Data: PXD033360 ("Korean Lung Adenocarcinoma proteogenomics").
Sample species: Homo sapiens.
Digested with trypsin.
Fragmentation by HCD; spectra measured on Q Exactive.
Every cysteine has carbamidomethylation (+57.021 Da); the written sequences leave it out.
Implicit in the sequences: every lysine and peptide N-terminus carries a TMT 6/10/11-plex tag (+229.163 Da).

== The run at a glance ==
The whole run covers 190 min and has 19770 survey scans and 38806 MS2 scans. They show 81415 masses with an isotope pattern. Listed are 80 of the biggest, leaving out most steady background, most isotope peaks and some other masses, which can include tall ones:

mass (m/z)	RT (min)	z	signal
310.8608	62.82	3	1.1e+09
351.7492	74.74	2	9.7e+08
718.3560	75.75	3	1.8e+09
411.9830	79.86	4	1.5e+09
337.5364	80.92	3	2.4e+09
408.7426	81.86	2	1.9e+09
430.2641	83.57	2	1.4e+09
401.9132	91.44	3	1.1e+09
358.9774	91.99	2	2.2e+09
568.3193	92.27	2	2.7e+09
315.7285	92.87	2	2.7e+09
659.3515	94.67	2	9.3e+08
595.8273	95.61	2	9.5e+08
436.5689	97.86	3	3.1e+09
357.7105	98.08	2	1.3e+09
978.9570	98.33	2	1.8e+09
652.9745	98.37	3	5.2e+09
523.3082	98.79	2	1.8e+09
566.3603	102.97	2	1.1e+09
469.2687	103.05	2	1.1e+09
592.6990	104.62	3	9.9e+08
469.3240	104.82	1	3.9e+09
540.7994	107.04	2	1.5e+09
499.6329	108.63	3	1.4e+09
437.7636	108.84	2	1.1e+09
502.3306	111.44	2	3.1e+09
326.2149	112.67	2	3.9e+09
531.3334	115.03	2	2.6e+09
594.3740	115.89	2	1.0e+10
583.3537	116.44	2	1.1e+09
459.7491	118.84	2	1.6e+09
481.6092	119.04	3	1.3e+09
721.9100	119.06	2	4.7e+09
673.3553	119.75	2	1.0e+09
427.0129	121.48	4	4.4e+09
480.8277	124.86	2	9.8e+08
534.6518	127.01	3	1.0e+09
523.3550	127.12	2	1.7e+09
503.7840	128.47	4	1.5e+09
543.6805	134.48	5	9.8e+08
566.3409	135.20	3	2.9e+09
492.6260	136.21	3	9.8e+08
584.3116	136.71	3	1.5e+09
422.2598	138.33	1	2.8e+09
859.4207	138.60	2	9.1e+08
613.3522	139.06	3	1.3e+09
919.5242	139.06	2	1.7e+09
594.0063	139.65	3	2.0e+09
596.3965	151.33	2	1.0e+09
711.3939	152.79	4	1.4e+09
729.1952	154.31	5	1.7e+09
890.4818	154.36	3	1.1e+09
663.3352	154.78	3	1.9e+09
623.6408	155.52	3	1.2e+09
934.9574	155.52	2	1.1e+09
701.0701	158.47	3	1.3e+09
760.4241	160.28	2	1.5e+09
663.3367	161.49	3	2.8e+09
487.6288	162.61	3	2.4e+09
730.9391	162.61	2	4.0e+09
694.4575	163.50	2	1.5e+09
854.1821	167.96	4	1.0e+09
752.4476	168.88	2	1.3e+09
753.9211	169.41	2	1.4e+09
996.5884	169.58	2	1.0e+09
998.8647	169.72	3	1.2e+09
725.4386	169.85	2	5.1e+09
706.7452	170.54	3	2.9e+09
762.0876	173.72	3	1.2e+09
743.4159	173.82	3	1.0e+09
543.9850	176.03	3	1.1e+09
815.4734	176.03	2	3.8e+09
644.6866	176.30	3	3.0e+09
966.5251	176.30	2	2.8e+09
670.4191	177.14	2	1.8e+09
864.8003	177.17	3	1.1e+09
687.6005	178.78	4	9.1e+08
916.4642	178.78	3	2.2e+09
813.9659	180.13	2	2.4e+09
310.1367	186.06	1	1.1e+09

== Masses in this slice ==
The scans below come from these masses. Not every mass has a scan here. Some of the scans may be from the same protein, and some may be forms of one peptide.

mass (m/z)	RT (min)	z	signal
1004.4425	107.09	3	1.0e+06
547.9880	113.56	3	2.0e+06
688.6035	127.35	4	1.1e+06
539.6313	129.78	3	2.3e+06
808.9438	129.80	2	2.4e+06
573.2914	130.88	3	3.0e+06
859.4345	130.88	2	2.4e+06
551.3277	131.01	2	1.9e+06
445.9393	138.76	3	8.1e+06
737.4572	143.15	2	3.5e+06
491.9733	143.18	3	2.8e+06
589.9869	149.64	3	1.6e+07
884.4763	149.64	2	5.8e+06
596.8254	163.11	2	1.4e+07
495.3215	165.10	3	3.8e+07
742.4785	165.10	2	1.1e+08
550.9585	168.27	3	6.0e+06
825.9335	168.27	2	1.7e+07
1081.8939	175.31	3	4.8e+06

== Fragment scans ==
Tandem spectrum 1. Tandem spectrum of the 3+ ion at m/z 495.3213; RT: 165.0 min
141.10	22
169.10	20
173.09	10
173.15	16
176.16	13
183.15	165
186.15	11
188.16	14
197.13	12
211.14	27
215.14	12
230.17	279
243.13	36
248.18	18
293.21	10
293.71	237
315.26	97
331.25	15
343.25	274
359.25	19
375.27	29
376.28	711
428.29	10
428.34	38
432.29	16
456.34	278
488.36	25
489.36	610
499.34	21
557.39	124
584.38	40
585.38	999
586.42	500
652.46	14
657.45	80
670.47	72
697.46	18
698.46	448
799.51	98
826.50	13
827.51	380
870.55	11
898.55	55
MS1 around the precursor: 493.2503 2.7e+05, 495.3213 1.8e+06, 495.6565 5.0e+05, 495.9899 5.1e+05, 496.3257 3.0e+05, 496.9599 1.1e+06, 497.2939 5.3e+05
Leading candidate: LLELEAPLK
Reliability: confident
Peak identities:
internal-AP-CO 141.10
internal-AP 169.10
internal-PL-CO 183.15
internal-PL 211.14
internal-LE-CO 215.14
whole tag 230.17
internal-LE 243.13
y3++ 293.71
a1 315.26
b1 343.25
y1-NH3 359.25
y1 376.28
a2 428.34
b2 456.34
y2 489.36
a3 557.39
b3 585.38
y3 586.42
y4 657.45
a4 670.47
b4 698.46
a5 799.51
b5 827.51
a6 870.55
b6 898.55

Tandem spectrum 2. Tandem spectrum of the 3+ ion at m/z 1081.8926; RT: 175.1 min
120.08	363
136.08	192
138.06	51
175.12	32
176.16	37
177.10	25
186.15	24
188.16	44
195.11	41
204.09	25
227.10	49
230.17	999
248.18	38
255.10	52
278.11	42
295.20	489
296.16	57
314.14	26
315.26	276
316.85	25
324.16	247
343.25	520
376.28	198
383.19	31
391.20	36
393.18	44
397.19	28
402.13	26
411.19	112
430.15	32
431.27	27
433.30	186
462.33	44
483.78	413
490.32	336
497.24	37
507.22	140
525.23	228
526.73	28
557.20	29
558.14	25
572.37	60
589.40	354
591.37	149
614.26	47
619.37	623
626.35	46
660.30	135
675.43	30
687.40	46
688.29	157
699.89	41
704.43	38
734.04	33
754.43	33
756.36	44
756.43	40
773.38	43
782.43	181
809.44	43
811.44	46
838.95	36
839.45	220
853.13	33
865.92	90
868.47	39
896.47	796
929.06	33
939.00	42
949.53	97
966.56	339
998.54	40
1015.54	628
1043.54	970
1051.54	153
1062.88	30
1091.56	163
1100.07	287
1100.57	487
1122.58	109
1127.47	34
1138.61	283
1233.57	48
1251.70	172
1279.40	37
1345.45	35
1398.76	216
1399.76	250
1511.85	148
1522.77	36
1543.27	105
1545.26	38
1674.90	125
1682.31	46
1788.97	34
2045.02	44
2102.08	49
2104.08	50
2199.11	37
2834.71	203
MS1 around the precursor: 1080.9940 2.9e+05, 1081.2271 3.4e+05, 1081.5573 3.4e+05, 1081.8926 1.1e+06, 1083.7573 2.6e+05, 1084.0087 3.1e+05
Leading candidate: LFEYGGFPPESNYLFLGDYVDRGK picked at isotope +2
Reliability: confident
Peak identities:
imm F 120.08
imm Y 136.08
internal-PP 195.11
internal-PE 227.10
whole tag 230.17
internal-NY 278.11
y3++ 295.20
internal-PES 314.14
a1 315.26
internal-PPE 324.16
b1 343.25
y1 376.28
internal-NYL 391.20
internal-PPES 411.19
y2 433.30
a2 462.33
y6++ 483.78
b2 490.32
internal-PPESN 525.23
y3-NH3 572.37
y3 589.40
a3 591.37
b3 619.37
y9++ 626.35
y4-NH3 687.40
internal-PPESNY 688.29
y10++ 699.89
y4 704.43
a4 754.43
y11++ 756.43
b4 782.43
b5 839.45
a6 868.47
b6 896.47
y6-NH3 949.53
y6 966.56
a7 1015.54
b7 1043.54
y16++ 1051.54
y17-NH3++ 1091.56
y17++ 1100.07
y17++ M+1 1100.57
b8-H2O 1122.58
y8 1138.61
y9 1251.70
y10 1398.76
y10 M+1 1399.76
y11 1511.85
y12 1674.90
y13 1788.97
y16 2102.08
b16 2104.08

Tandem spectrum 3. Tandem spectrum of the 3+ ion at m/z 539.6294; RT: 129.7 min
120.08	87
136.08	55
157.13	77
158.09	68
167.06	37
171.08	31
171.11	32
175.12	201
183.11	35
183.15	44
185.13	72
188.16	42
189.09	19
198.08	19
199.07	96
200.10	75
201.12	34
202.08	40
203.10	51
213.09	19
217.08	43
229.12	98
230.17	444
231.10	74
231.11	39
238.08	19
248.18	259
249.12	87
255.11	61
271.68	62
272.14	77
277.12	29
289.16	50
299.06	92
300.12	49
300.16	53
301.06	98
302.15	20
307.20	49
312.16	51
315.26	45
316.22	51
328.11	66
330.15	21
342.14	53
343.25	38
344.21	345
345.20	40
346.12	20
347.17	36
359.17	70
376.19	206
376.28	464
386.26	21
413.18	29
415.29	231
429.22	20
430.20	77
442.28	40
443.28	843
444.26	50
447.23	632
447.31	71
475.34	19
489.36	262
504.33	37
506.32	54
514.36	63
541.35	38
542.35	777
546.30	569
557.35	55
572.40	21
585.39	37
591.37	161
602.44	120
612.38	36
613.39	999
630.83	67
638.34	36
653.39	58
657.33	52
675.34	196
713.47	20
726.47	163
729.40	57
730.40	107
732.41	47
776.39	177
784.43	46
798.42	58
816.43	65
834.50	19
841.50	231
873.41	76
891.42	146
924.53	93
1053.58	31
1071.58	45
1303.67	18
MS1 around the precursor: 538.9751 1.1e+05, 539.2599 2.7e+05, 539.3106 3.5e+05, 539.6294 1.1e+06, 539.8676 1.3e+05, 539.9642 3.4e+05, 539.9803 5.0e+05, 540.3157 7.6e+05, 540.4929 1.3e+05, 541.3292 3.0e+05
Leading candidate: NVVALDTEVASNR
Reliability: confident
Peak identities:
internal-AL-CO 157.13
y1-NH3 158.09
internal-VA 171.11
y1 175.12
internal-AL 185.13
internal-DT-CO 189.09
internal-DT-H2O 199.07
internal-LD-CO 201.12
internal-SN 202.08
internal-TE-CO 203.10
internal-TE-H2O 213.09
internal-DT 217.08
internal-LD 229.12
whole tag 230.17
internal-TE 231.10
y2-NH3 272.14
y2 289.16
internal-ALD 300.16
a1 316.22
internal-DTE-H2O 328.11
b1 344.21
internal-DTE 346.12
y3-NH3 359.17
y3 376.19
a2 415.29
y4-H2O 429.22
y4-NH3 430.20
b2 443.28
y4 447.23
a3 514.36
b3 542.35
y5 546.30
a4 585.39
b4 613.39
y6-H2O 657.33
y6 675.34
b5 726.47
y7 776.39
b6 841.50
y8-H2O 873.41
y8 891.42
b7-H2O 924.53
b8-H2O 1053.58
b8 1071.58

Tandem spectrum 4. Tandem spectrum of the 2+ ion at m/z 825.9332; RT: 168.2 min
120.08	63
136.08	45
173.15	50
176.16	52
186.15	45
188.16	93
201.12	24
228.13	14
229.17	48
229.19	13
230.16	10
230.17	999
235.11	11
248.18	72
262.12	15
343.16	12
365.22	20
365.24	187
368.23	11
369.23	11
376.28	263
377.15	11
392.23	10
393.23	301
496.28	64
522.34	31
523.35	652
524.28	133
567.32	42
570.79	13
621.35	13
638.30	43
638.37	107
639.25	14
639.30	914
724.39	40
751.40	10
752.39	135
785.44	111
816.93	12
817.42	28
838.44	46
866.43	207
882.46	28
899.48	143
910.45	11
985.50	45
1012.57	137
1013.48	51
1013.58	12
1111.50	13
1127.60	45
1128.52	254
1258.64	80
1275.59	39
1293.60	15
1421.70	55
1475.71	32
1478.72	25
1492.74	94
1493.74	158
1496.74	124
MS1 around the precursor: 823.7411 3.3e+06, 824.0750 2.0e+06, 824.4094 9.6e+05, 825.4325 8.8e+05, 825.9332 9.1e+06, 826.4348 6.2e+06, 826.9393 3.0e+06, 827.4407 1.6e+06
Leading candidate: YMDINFDFK
Reliability: confident
Peak identities:
imm F 120.08
imm Y 136.08
internal-IN 228.13
whole tag 230.17
internal-NF 262.12
internal-DIN 343.16
a1 365.24
y1 376.28
internal-NFD 377.15
b1 393.23
a2 496.28
y2 523.35
b2 524.28
y3-NH3 621.35
y3 638.37
b3 639.30
a4 724.39
b4 752.39
y4 785.44
prec-H2O++ 816.93
prec-NH3++ 817.42
a5 838.44
b5 866.43
y5-NH3 882.46
y5 899.48
y6 1012.57
b7-NH3 1111.50
y7 1127.60
b7 1128.52
y8 1258.64
b8 1275.59

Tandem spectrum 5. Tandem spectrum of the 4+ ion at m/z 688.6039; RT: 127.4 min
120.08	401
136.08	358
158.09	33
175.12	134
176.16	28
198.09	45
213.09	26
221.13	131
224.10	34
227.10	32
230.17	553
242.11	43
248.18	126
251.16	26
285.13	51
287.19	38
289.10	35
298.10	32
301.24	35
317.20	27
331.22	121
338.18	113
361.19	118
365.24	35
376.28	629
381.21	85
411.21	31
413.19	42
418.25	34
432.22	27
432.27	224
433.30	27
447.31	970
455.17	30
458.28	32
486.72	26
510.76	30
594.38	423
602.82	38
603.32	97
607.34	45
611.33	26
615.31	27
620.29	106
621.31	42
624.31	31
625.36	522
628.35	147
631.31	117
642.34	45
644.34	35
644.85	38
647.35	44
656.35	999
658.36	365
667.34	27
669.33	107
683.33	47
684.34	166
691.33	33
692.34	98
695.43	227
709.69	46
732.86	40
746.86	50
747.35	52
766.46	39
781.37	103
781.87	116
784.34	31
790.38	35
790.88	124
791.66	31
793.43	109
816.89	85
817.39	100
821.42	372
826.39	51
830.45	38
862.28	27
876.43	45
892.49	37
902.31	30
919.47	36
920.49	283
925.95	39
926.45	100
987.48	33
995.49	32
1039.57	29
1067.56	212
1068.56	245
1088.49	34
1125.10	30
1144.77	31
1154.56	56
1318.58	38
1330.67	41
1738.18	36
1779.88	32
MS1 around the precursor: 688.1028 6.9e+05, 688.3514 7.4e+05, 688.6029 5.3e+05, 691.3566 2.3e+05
Leading candidate: TTPEYVFHCQSAVM[Oxidation]SATFAK picked at isotope +2
Reliability: fairly confident
Peak identities:
imm F 120.08
imm Y 136.08
internal-PE 227.10
whole tag 230.17
internal-FH 285.13
internal-CQ 289.10
internal-HC 298.10
b1 331.22
y1 376.28
y6-H2O++ 418.25
b2 432.27
y2 447.31
y3 594.38
b8++ 602.82
b8++ M+1 603.32
b4 658.36
y4 695.43
b10++ 746.86
b11-H2O++ 781.37
b11-NH3++ 781.87
b11++ 790.38
b11++ M+1 790.88
a5 793.43
b12-H2O++ 816.89
b12-NH3++ 817.39
b5 821.42
a6 892.49
b6 920.49
a7 1039.57
b7 1067.56
b7 M+1 1068.56

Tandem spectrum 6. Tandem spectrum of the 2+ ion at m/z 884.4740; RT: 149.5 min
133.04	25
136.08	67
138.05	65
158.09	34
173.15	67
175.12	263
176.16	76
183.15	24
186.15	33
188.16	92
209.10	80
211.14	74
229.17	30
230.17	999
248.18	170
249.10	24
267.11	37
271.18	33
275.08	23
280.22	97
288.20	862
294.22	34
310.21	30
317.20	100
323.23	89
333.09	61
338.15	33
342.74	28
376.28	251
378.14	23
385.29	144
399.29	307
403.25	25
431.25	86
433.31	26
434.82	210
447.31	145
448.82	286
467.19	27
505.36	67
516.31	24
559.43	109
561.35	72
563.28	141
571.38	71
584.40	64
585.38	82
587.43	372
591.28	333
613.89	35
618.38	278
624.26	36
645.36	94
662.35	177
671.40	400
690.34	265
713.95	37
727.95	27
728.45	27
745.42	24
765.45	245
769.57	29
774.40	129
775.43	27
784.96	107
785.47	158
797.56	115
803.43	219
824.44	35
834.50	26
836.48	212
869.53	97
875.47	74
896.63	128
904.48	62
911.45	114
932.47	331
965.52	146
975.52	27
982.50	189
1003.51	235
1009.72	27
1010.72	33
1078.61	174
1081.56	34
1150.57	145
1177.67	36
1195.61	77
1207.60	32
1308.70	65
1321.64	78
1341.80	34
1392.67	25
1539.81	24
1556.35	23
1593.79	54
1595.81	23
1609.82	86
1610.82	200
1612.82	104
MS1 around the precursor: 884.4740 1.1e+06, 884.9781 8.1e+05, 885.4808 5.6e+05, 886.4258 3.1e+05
Leading candidate: SNCVLEAFGNAK
Reliability: confident
Peak identities:
imm C(cam) 133.04
whole tag 230.17
b1 317.20
y1 376.28
a2 403.25
b2 431.25
y2 447.31
y3 561.35
a3 563.28
b3 591.28
y4 618.38
a4 662.35
b4 690.34
y5 765.45
a5 775.43
b5 803.43
y6 836.48
prec-H2O++ 875.47
a6 904.48
b6 932.47
y7 965.52
a7 975.52
b7 1003.51
y8 1078.61
b8 1150.57
y9 1177.67
b9 1207.60
b10 1321.64
b11 1392.67
Further peaks fit a co-eluting peptide: KPLVLCGDLNVAHEEIDLR, 3+, precursor 883.83. Ions: y1 175.12, y2 288.20, y4 516.31, y5 645.36, y6 774.40, b3 797.56, b4 896.63, y7 911.45, y8 982.50, b5 1009.72, y9 1081.56, y10 1195.61, y11 1308.70, b8 1341.80

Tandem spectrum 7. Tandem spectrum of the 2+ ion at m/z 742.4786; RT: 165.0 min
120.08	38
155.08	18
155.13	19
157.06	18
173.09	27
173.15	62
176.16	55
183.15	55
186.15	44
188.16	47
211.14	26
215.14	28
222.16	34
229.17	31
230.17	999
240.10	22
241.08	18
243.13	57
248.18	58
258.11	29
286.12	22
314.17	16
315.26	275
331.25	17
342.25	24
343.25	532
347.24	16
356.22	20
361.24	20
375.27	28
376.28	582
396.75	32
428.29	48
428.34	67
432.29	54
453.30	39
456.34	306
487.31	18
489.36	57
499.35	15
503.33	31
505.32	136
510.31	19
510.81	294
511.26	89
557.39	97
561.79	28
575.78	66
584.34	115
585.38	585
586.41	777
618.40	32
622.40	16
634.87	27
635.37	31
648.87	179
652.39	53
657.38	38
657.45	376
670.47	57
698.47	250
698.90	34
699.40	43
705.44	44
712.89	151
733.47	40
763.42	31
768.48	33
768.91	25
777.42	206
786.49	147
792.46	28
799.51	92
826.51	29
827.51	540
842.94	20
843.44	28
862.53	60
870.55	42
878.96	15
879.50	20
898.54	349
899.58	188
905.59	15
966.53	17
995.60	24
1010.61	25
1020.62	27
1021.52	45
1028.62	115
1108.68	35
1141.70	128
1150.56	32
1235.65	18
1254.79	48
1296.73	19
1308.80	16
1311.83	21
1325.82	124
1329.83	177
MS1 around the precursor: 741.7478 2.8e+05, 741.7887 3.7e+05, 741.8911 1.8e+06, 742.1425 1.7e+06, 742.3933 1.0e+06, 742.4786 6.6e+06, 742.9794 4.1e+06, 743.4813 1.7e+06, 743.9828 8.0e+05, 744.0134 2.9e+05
The same neutral mass as scan 1, in a different charge state and at about the same time. Recurring here: scan 1's b3, b4, b5, b6, y1, y2, y3 and y4.
Leading candidate: LLELEAPLK
Reliability: confident
Peak identities:
internal-PL-CO 183.15
internal-PL 211.14
internal-LE-CO 215.14
whole tag 230.17
internal-LE 243.13
internal-LEA 314.17
a1 315.26
b1 343.25
internal-LEL 356.22
y1 376.28
a2 428.34
b2 456.34
y2 489.36
a3 557.39
b3 585.38
y3 586.41
y4 657.45
a4 670.47
b4 698.47
prec-H2O++ 733.47
y5-H2O 768.48
y5 786.49
a5 799.51
b5 827.51
a6 870.55
b6 898.54
y6 899.58
b7 995.60
y7-H2O 1010.61
y7 1028.62
b8 1108.68
y8 1141.70

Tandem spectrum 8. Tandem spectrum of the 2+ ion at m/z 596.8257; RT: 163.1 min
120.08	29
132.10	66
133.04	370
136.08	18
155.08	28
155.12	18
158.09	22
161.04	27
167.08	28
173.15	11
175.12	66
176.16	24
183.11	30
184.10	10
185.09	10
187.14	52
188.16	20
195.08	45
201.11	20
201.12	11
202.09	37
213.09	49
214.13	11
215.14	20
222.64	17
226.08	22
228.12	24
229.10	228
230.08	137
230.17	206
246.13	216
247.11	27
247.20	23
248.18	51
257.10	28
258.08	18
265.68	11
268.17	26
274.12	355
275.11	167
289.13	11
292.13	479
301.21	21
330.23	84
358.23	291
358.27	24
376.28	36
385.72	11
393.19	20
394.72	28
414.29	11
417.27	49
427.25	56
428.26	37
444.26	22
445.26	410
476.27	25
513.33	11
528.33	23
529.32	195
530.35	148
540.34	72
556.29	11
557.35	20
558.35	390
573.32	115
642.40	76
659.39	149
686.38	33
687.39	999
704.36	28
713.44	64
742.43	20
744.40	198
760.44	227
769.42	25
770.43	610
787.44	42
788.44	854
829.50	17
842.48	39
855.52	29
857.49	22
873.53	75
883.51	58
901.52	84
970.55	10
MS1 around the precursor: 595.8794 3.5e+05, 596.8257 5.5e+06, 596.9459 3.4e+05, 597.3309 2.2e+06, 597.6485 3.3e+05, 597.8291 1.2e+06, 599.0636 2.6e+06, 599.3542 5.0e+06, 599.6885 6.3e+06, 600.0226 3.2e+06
Leading candidate: QSLETICL
Reliability: confident
Peak identities:
y1 132.10
imm C(cam) 133.04
internal-SL-H2O 183.11
internal-TI-CO 187.14
internal-SL 201.12
internal-TI 215.14
whole tag 230.17
y2-H2O 274.12
y2 292.13
a1 330.23
b1 358.23
a2 417.27
b2-H2O 427.25
b2 445.26
a3 530.35
b3-H2O 540.34
b3 558.35
a4 659.39
b4 687.39
a5 760.44
b5-H2O 770.43
b5 788.44
a6 873.53
b6-H2O 883.51
b6 901.52

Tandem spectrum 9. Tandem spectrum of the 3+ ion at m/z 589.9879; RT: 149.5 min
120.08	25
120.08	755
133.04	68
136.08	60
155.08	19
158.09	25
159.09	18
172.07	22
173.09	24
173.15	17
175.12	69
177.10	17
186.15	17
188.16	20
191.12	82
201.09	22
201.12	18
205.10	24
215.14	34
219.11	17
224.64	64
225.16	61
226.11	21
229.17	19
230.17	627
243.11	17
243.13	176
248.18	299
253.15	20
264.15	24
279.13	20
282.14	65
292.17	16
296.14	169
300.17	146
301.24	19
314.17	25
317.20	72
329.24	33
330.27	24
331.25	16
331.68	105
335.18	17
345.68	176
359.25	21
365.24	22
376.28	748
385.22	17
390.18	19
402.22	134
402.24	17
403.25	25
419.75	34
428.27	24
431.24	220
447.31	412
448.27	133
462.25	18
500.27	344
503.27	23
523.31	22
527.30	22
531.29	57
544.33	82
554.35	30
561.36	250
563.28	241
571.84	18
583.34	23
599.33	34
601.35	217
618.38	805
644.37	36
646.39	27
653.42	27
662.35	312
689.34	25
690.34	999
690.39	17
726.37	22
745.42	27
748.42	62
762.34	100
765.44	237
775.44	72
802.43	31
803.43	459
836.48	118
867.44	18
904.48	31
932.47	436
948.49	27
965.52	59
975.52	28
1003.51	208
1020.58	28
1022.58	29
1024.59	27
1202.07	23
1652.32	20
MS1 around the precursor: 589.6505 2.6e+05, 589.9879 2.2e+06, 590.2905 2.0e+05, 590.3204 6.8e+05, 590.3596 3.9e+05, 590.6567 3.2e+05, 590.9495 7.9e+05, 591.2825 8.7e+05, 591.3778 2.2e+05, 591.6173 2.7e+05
The same neutral mass as scan 6, at another charge and at about the same time. The peaks in common include that scan's b7, y1, y2, y3, y4, y5, y6 and y7.
Leading candidate: SNCVLEAFGNAK
Reliability: confident
Peak identities:
imm F 120.08
imm C(cam) 133.04
internal-GN 172.07
internal-EA-CO 173.09
internal-FG-CO 177.10
internal-AF-CO 191.12
internal-EA 201.09
internal-FG 205.10
internal-LE-CO 215.14
internal-AF 219.11
whole tag 230.17
internal-GNA 243.11
internal-LE 243.13
internal-LEA 314.17
b1 317.20
y1-NH3 359.25
y1 376.28
internal-AFGN 390.18
a2 403.25
b2 431.24
y2 447.31
y8-NH3++ 531.29
y3-NH3 544.33
y3 561.36
a3 563.28
y4-NH3 601.35
y4 618.38
a4 662.35
b4 690.34
y11++ 726.37
y5-NH3 748.42
y5 765.44
a5 775.44
b5 803.43
y6 836.48
a6 904.48
b6 932.47
y7-NH3 948.49
y7 965.52
b7 1003.51

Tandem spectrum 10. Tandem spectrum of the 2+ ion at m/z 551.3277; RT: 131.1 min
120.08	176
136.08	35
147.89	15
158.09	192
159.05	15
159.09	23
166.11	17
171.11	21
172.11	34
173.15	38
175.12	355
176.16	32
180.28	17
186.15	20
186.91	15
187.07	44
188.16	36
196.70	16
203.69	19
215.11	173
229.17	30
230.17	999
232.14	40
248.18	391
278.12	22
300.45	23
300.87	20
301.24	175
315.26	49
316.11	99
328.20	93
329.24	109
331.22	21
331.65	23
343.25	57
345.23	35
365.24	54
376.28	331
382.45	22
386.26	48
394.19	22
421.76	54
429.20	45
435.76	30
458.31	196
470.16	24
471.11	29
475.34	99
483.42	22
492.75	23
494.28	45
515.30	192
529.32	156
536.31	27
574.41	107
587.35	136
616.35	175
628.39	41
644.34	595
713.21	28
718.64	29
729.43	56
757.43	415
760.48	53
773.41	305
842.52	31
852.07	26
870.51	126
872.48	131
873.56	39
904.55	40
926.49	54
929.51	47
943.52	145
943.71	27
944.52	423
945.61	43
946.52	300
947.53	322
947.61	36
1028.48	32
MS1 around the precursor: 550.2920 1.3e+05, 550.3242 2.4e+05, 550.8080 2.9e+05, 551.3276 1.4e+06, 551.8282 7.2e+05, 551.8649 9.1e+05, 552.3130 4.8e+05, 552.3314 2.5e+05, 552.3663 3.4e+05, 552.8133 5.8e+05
Leading candidate: VGEELLGR
Reliability: confident
Peak identities:
y1-NH3 158.09
y1 175.12
y2-NH3 215.11
whole tag 230.17
y2 232.14
a1 301.24
internal-GEE 316.11
y3-NH3 328.20
b1 329.24
y3 345.23
b2 386.26
internal-GEEL 429.20
y4 458.31
b3 515.30
y5 587.35
a4 616.35
b4 644.34
a5 729.43
b5 757.43
y7 773.41
a6 842.52
b6 870.51

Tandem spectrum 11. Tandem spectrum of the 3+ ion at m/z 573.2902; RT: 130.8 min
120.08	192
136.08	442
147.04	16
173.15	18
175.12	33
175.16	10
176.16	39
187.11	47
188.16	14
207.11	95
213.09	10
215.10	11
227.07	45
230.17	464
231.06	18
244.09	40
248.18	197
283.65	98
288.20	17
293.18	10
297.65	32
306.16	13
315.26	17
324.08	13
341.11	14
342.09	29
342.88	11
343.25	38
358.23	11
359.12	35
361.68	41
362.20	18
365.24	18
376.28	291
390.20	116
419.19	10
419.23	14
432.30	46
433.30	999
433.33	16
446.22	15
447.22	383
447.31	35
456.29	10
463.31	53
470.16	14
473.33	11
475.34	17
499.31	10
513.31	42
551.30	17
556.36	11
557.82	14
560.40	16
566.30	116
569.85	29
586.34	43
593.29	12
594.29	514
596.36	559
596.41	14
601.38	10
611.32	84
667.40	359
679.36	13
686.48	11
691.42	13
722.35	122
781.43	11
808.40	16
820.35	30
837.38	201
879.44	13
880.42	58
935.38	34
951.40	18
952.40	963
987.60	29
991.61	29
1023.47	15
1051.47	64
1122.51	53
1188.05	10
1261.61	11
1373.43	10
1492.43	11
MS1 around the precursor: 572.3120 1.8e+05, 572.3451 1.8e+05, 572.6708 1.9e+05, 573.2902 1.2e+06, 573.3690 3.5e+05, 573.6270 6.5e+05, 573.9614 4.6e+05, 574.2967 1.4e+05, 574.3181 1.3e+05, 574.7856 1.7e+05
Leading candidate: CGFQDDVAYGK
Reliability: confident
Peak identities:
imm F 120.08
imm Y 136.08
internal-DV-CO 187.11
internal-DV 215.10
whole tag 230.17
internal-DD 231.06
internal-QD 244.09
internal-QDD 359.12
a1 362.20
y1 376.28
b1 390.20
a2 419.23
y2 433.30
b2 447.22
a3 566.30
b3 594.29
y3 596.36
y4 667.40
b4 722.35
b5-NH3 820.35
b5 837.38
b6-NH3 935.38
b6 952.40
b7 1051.47
b8 1122.51

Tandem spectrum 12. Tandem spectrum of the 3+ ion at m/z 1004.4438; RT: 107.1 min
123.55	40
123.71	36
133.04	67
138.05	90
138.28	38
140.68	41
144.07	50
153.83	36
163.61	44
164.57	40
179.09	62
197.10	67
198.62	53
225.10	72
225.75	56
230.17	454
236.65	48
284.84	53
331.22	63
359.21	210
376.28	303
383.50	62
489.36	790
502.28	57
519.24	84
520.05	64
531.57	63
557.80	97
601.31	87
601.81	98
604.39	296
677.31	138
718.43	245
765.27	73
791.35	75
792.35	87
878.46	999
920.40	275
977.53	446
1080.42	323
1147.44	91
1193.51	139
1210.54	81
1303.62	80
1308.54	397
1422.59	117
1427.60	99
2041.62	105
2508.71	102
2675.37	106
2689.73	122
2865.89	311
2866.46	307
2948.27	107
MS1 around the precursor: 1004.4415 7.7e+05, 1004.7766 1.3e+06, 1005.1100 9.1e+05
Leading candidate: ECGTNECLDNNGGCSHVCNDLK
Reliability: confident
Peak identities:
imm C(cam) 133.04
internal-SH-CO 197.10
internal-SH 225.10
whole tag 230.17
a1 331.22
b1 359.21
y1 376.28
y2 489.36
b2 519.24
y7++ 557.80
y8++ 601.31
y8++ M+1 601.81
y3 604.39
b4 677.31
y4 718.43
b5 791.35
y5 878.46
b6 920.40
y6 977.53
b7 1080.42
b18++ 1147.44
b8 1193.51
b9 1308.54
b10 1422.59

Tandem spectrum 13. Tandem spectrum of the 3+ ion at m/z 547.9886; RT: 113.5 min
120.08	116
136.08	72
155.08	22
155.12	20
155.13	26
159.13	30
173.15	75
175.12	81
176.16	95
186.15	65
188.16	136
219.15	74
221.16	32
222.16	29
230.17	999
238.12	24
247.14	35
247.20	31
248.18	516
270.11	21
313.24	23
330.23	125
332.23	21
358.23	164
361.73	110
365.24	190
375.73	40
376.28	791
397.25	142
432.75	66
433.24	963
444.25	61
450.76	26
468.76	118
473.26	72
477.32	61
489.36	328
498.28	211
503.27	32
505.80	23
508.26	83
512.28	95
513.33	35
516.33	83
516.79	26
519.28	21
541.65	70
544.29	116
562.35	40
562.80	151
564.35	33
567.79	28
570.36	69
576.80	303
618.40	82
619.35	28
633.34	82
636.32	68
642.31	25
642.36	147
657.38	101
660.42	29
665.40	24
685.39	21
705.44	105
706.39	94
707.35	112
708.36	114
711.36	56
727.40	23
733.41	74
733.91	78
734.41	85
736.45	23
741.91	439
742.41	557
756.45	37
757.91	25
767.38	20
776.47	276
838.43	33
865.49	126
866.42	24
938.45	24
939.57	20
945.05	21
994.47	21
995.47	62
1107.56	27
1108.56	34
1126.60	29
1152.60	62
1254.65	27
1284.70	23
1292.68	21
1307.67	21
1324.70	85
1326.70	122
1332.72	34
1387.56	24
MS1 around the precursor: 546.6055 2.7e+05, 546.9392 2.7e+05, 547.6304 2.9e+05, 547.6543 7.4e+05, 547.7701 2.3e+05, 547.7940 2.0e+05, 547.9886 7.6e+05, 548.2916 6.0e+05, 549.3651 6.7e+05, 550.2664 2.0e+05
Leading candidate: M[Oxidation]SDKSELK picked at isotope +1
Reliability: fairly confident
Peak identities:
whole tag 230.17
y1 376.28
b4++ 468.76
y2 489.36
b5-H2O++ 503.27
b5++ 512.28
prec-H2O+++ 541.65
b6-H2O++ 567.79
b6++ 576.80
y3 618.40
b7++ 633.34
y4 705.44
b6 1152.60

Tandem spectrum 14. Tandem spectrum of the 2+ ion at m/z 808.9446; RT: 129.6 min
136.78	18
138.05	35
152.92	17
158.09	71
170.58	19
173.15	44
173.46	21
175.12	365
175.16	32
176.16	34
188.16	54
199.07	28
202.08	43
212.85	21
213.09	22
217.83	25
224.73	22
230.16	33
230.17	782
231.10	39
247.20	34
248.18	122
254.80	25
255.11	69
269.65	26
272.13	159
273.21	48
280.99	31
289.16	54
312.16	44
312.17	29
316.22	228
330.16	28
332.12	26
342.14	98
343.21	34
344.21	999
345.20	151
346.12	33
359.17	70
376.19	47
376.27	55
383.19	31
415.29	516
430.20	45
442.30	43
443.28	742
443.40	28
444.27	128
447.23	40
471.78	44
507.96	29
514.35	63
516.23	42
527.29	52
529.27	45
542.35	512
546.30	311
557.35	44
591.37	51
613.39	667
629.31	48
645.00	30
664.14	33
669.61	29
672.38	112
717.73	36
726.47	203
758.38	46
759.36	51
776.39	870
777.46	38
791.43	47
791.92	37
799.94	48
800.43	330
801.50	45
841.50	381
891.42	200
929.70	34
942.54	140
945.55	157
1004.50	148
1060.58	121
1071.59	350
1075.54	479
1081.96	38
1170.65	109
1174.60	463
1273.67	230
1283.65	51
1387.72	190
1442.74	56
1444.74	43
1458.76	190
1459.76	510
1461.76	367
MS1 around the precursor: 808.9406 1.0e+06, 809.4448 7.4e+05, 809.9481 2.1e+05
Same neutral mass as scan 3, in a different charge state and at about the same time. The peaks in common include that scan's b8, y1, y2, y3, y4, y5, y7 and y8.
Leading candidate: NVVALDTEVASNR
Reliability: confident
Peak identities:
y1-NH3 158.09
y1 175.12
internal-SN 202.08
internal-TE-H2O 213.09
whole tag 230.17
internal-TE 231.10
y2-NH3 272.13
y2 289.16
internal-LDT-H2O 312.16
a1 316.22
internal-LDT 330.16
b1 344.21
internal-DTE 346.12
y3-NH3 359.17
y3 376.19
a2 415.29
y4-NH3 430.20
b2 443.28
y4 447.23
a3 514.35
y5-NH3 529.27
b3 542.35
y5 546.30
b4 613.39
b5 726.47
y7-H2O 758.38
y7-NH3 759.36
y7 776.39
prec-H2O++ 799.94
prec-NH3++ 800.43
b6 841.50
y8 891.42
b7 942.54
y9 1004.50
b8 1071.59
y10 1075.54
b9 1170.65
y11 1174.60
y12 1273.67

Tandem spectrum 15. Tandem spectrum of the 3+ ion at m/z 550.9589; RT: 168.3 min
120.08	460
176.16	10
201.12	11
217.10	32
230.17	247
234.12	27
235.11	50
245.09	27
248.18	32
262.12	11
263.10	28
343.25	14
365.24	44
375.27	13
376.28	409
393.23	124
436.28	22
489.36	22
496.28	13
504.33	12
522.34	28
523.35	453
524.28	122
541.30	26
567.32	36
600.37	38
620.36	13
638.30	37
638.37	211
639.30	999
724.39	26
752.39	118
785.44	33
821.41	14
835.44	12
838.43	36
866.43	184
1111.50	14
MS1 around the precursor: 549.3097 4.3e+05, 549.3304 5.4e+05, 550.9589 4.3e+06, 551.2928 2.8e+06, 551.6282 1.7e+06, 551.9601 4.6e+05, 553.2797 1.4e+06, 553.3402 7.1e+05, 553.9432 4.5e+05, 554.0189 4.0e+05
Same neutral mass as scan 4, at another charge and at about the same time. The peaks in common include that scan's b2, b3, b4, b5, y1, y2, y3 and y4.
Leading candidate: YMDINFDFK
Reliability: confident
Peak identities:
imm F 120.08
whole tag 230.17
internal-NF-CO 234.12
internal-FD-CO 235.11
internal-NF 262.12
internal-FD 263.10
a1 365.24
y1 376.28
b1 393.23
a2 496.28
y2 523.35
b2 524.28
y3-H2O 620.36
y3 638.37
b3 639.30
a4 724.39
b4 752.39
y4 785.44
a5 838.43
b5 866.43
b7-NH3 1111.50

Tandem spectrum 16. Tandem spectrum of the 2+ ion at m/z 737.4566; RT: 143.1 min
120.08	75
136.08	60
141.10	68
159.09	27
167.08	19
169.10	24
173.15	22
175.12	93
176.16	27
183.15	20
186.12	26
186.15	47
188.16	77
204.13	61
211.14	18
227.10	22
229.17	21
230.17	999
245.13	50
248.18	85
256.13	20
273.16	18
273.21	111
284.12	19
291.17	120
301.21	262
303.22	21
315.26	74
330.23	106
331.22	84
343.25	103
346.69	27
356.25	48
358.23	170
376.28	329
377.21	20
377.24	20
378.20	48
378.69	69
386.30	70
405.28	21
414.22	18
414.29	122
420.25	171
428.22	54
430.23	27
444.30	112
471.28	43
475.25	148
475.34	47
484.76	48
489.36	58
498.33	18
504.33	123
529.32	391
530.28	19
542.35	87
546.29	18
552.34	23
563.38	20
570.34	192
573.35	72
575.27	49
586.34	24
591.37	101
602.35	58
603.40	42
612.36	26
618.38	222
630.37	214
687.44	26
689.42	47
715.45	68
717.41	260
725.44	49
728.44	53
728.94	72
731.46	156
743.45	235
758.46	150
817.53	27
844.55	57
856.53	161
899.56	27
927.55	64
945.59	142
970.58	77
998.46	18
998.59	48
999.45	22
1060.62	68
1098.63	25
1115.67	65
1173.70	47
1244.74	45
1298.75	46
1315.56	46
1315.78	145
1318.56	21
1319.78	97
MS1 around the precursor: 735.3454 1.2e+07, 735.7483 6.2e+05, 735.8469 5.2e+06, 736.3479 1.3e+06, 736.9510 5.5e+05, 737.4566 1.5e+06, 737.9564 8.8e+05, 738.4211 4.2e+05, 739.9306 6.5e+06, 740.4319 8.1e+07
Leading candidate: AIDTIINQK
Reliability: confident
Peak identities:
whole tag 230.17
a1 273.21
b1 301.21
y1 376.28
a2 386.30
b2 414.29
y2 504.33
b3 529.32
b4-H2O 612.36
y3 618.38
b4 630.37
b5-H2O 725.44
prec-H2O++ 728.44
prec-NH3++ 728.94
y4 731.46
b5 743.45
y5 844.55
b6 856.53
y6 945.59
b7 970.58
y7 1060.62
b8 1098.63
y8 1173.70

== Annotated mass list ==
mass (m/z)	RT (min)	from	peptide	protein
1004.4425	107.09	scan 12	ECGTNECLDNNGGCSHVCNDLK	LDLR
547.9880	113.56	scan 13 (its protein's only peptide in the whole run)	M[Oxidation]SDKSELK picked at isotope +1	DYNC1I2 (rests on one peptide)
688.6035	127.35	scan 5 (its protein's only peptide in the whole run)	TTPEYVFHCQSAVM[Oxidation]SATFAK picked at isotope +2	DYNC1I2 (rests on one peptide)
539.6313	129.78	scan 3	NVVALDTEVASNR	LDLR
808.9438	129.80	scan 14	NVVALDTEVASNR	LDLR
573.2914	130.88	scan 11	CGFQDDVAYGK	MYO1D
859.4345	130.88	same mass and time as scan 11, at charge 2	CGFQDDVAYGK	MYO1D
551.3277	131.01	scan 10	VGEELLGR	ATP5F1A
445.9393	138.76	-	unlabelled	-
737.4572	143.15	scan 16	AIDTIINQK	ATP5F1A
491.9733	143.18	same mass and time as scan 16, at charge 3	AIDTIINQK	ATP5F1A
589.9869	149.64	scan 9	SNCVLEAFGNAK	MYO1D
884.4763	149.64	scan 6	SNCVLEAFGNAK	MYO1D
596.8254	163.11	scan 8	QSLETICL	PPP1CA (or a close relative)
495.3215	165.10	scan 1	LLELEAPLK	PPP1CA (or a close relative)
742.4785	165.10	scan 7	LLELEAPLK	PPP1CA (or a close relative)
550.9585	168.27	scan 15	YMDINFDFK	MYO1D (or a close relative)
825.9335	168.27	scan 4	YMDINFDFK	MYO1D (or a close relative)
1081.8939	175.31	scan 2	LFEYGGFPPESNYLFLGDYVDRGK picked at isotope +2	PPP1CA (or a close relative)

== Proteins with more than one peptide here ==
- Scans 1, 2, 7 and 8: 3 peptides of Serine/threonine-protein phosphatase PP1-alpha catalytic subunit (PPP1CA, P62136). These scans cover residues 52-60 and 75-106 of its 330 residues. Each could also come from a close relative.
- Scans 3, 12 and 14: 2 peptides of Low-density lipoprotein receptor (LDLR, P01130). These scans cover residues 312-333 and 428-440 of its 860 residues.
- Scans 4, 6, 9, 11 and 15: 3 peptides of Unconventional myosin-Id (MYO1D, O94832). These scans cover residues 141-152, 165-173 and 666-676 of its 1006 residues. 1 of the peptides could also come from a close relative.
- Scans 5 and 13: 2 peptides of Cytoplasmic dynein 1 intermediate chain 2 (DYNC1I2, Q13409). These scans cover residues 1-8 and 323-342 of its 638 residues.
- Scans 10 and 16: 2 peptides of ATP synthase F(1) complex subunit alpha, mitochondrial (ATP5F1A, P25705). These scans cover residues 142-149 and 222-230 of its 553 residues.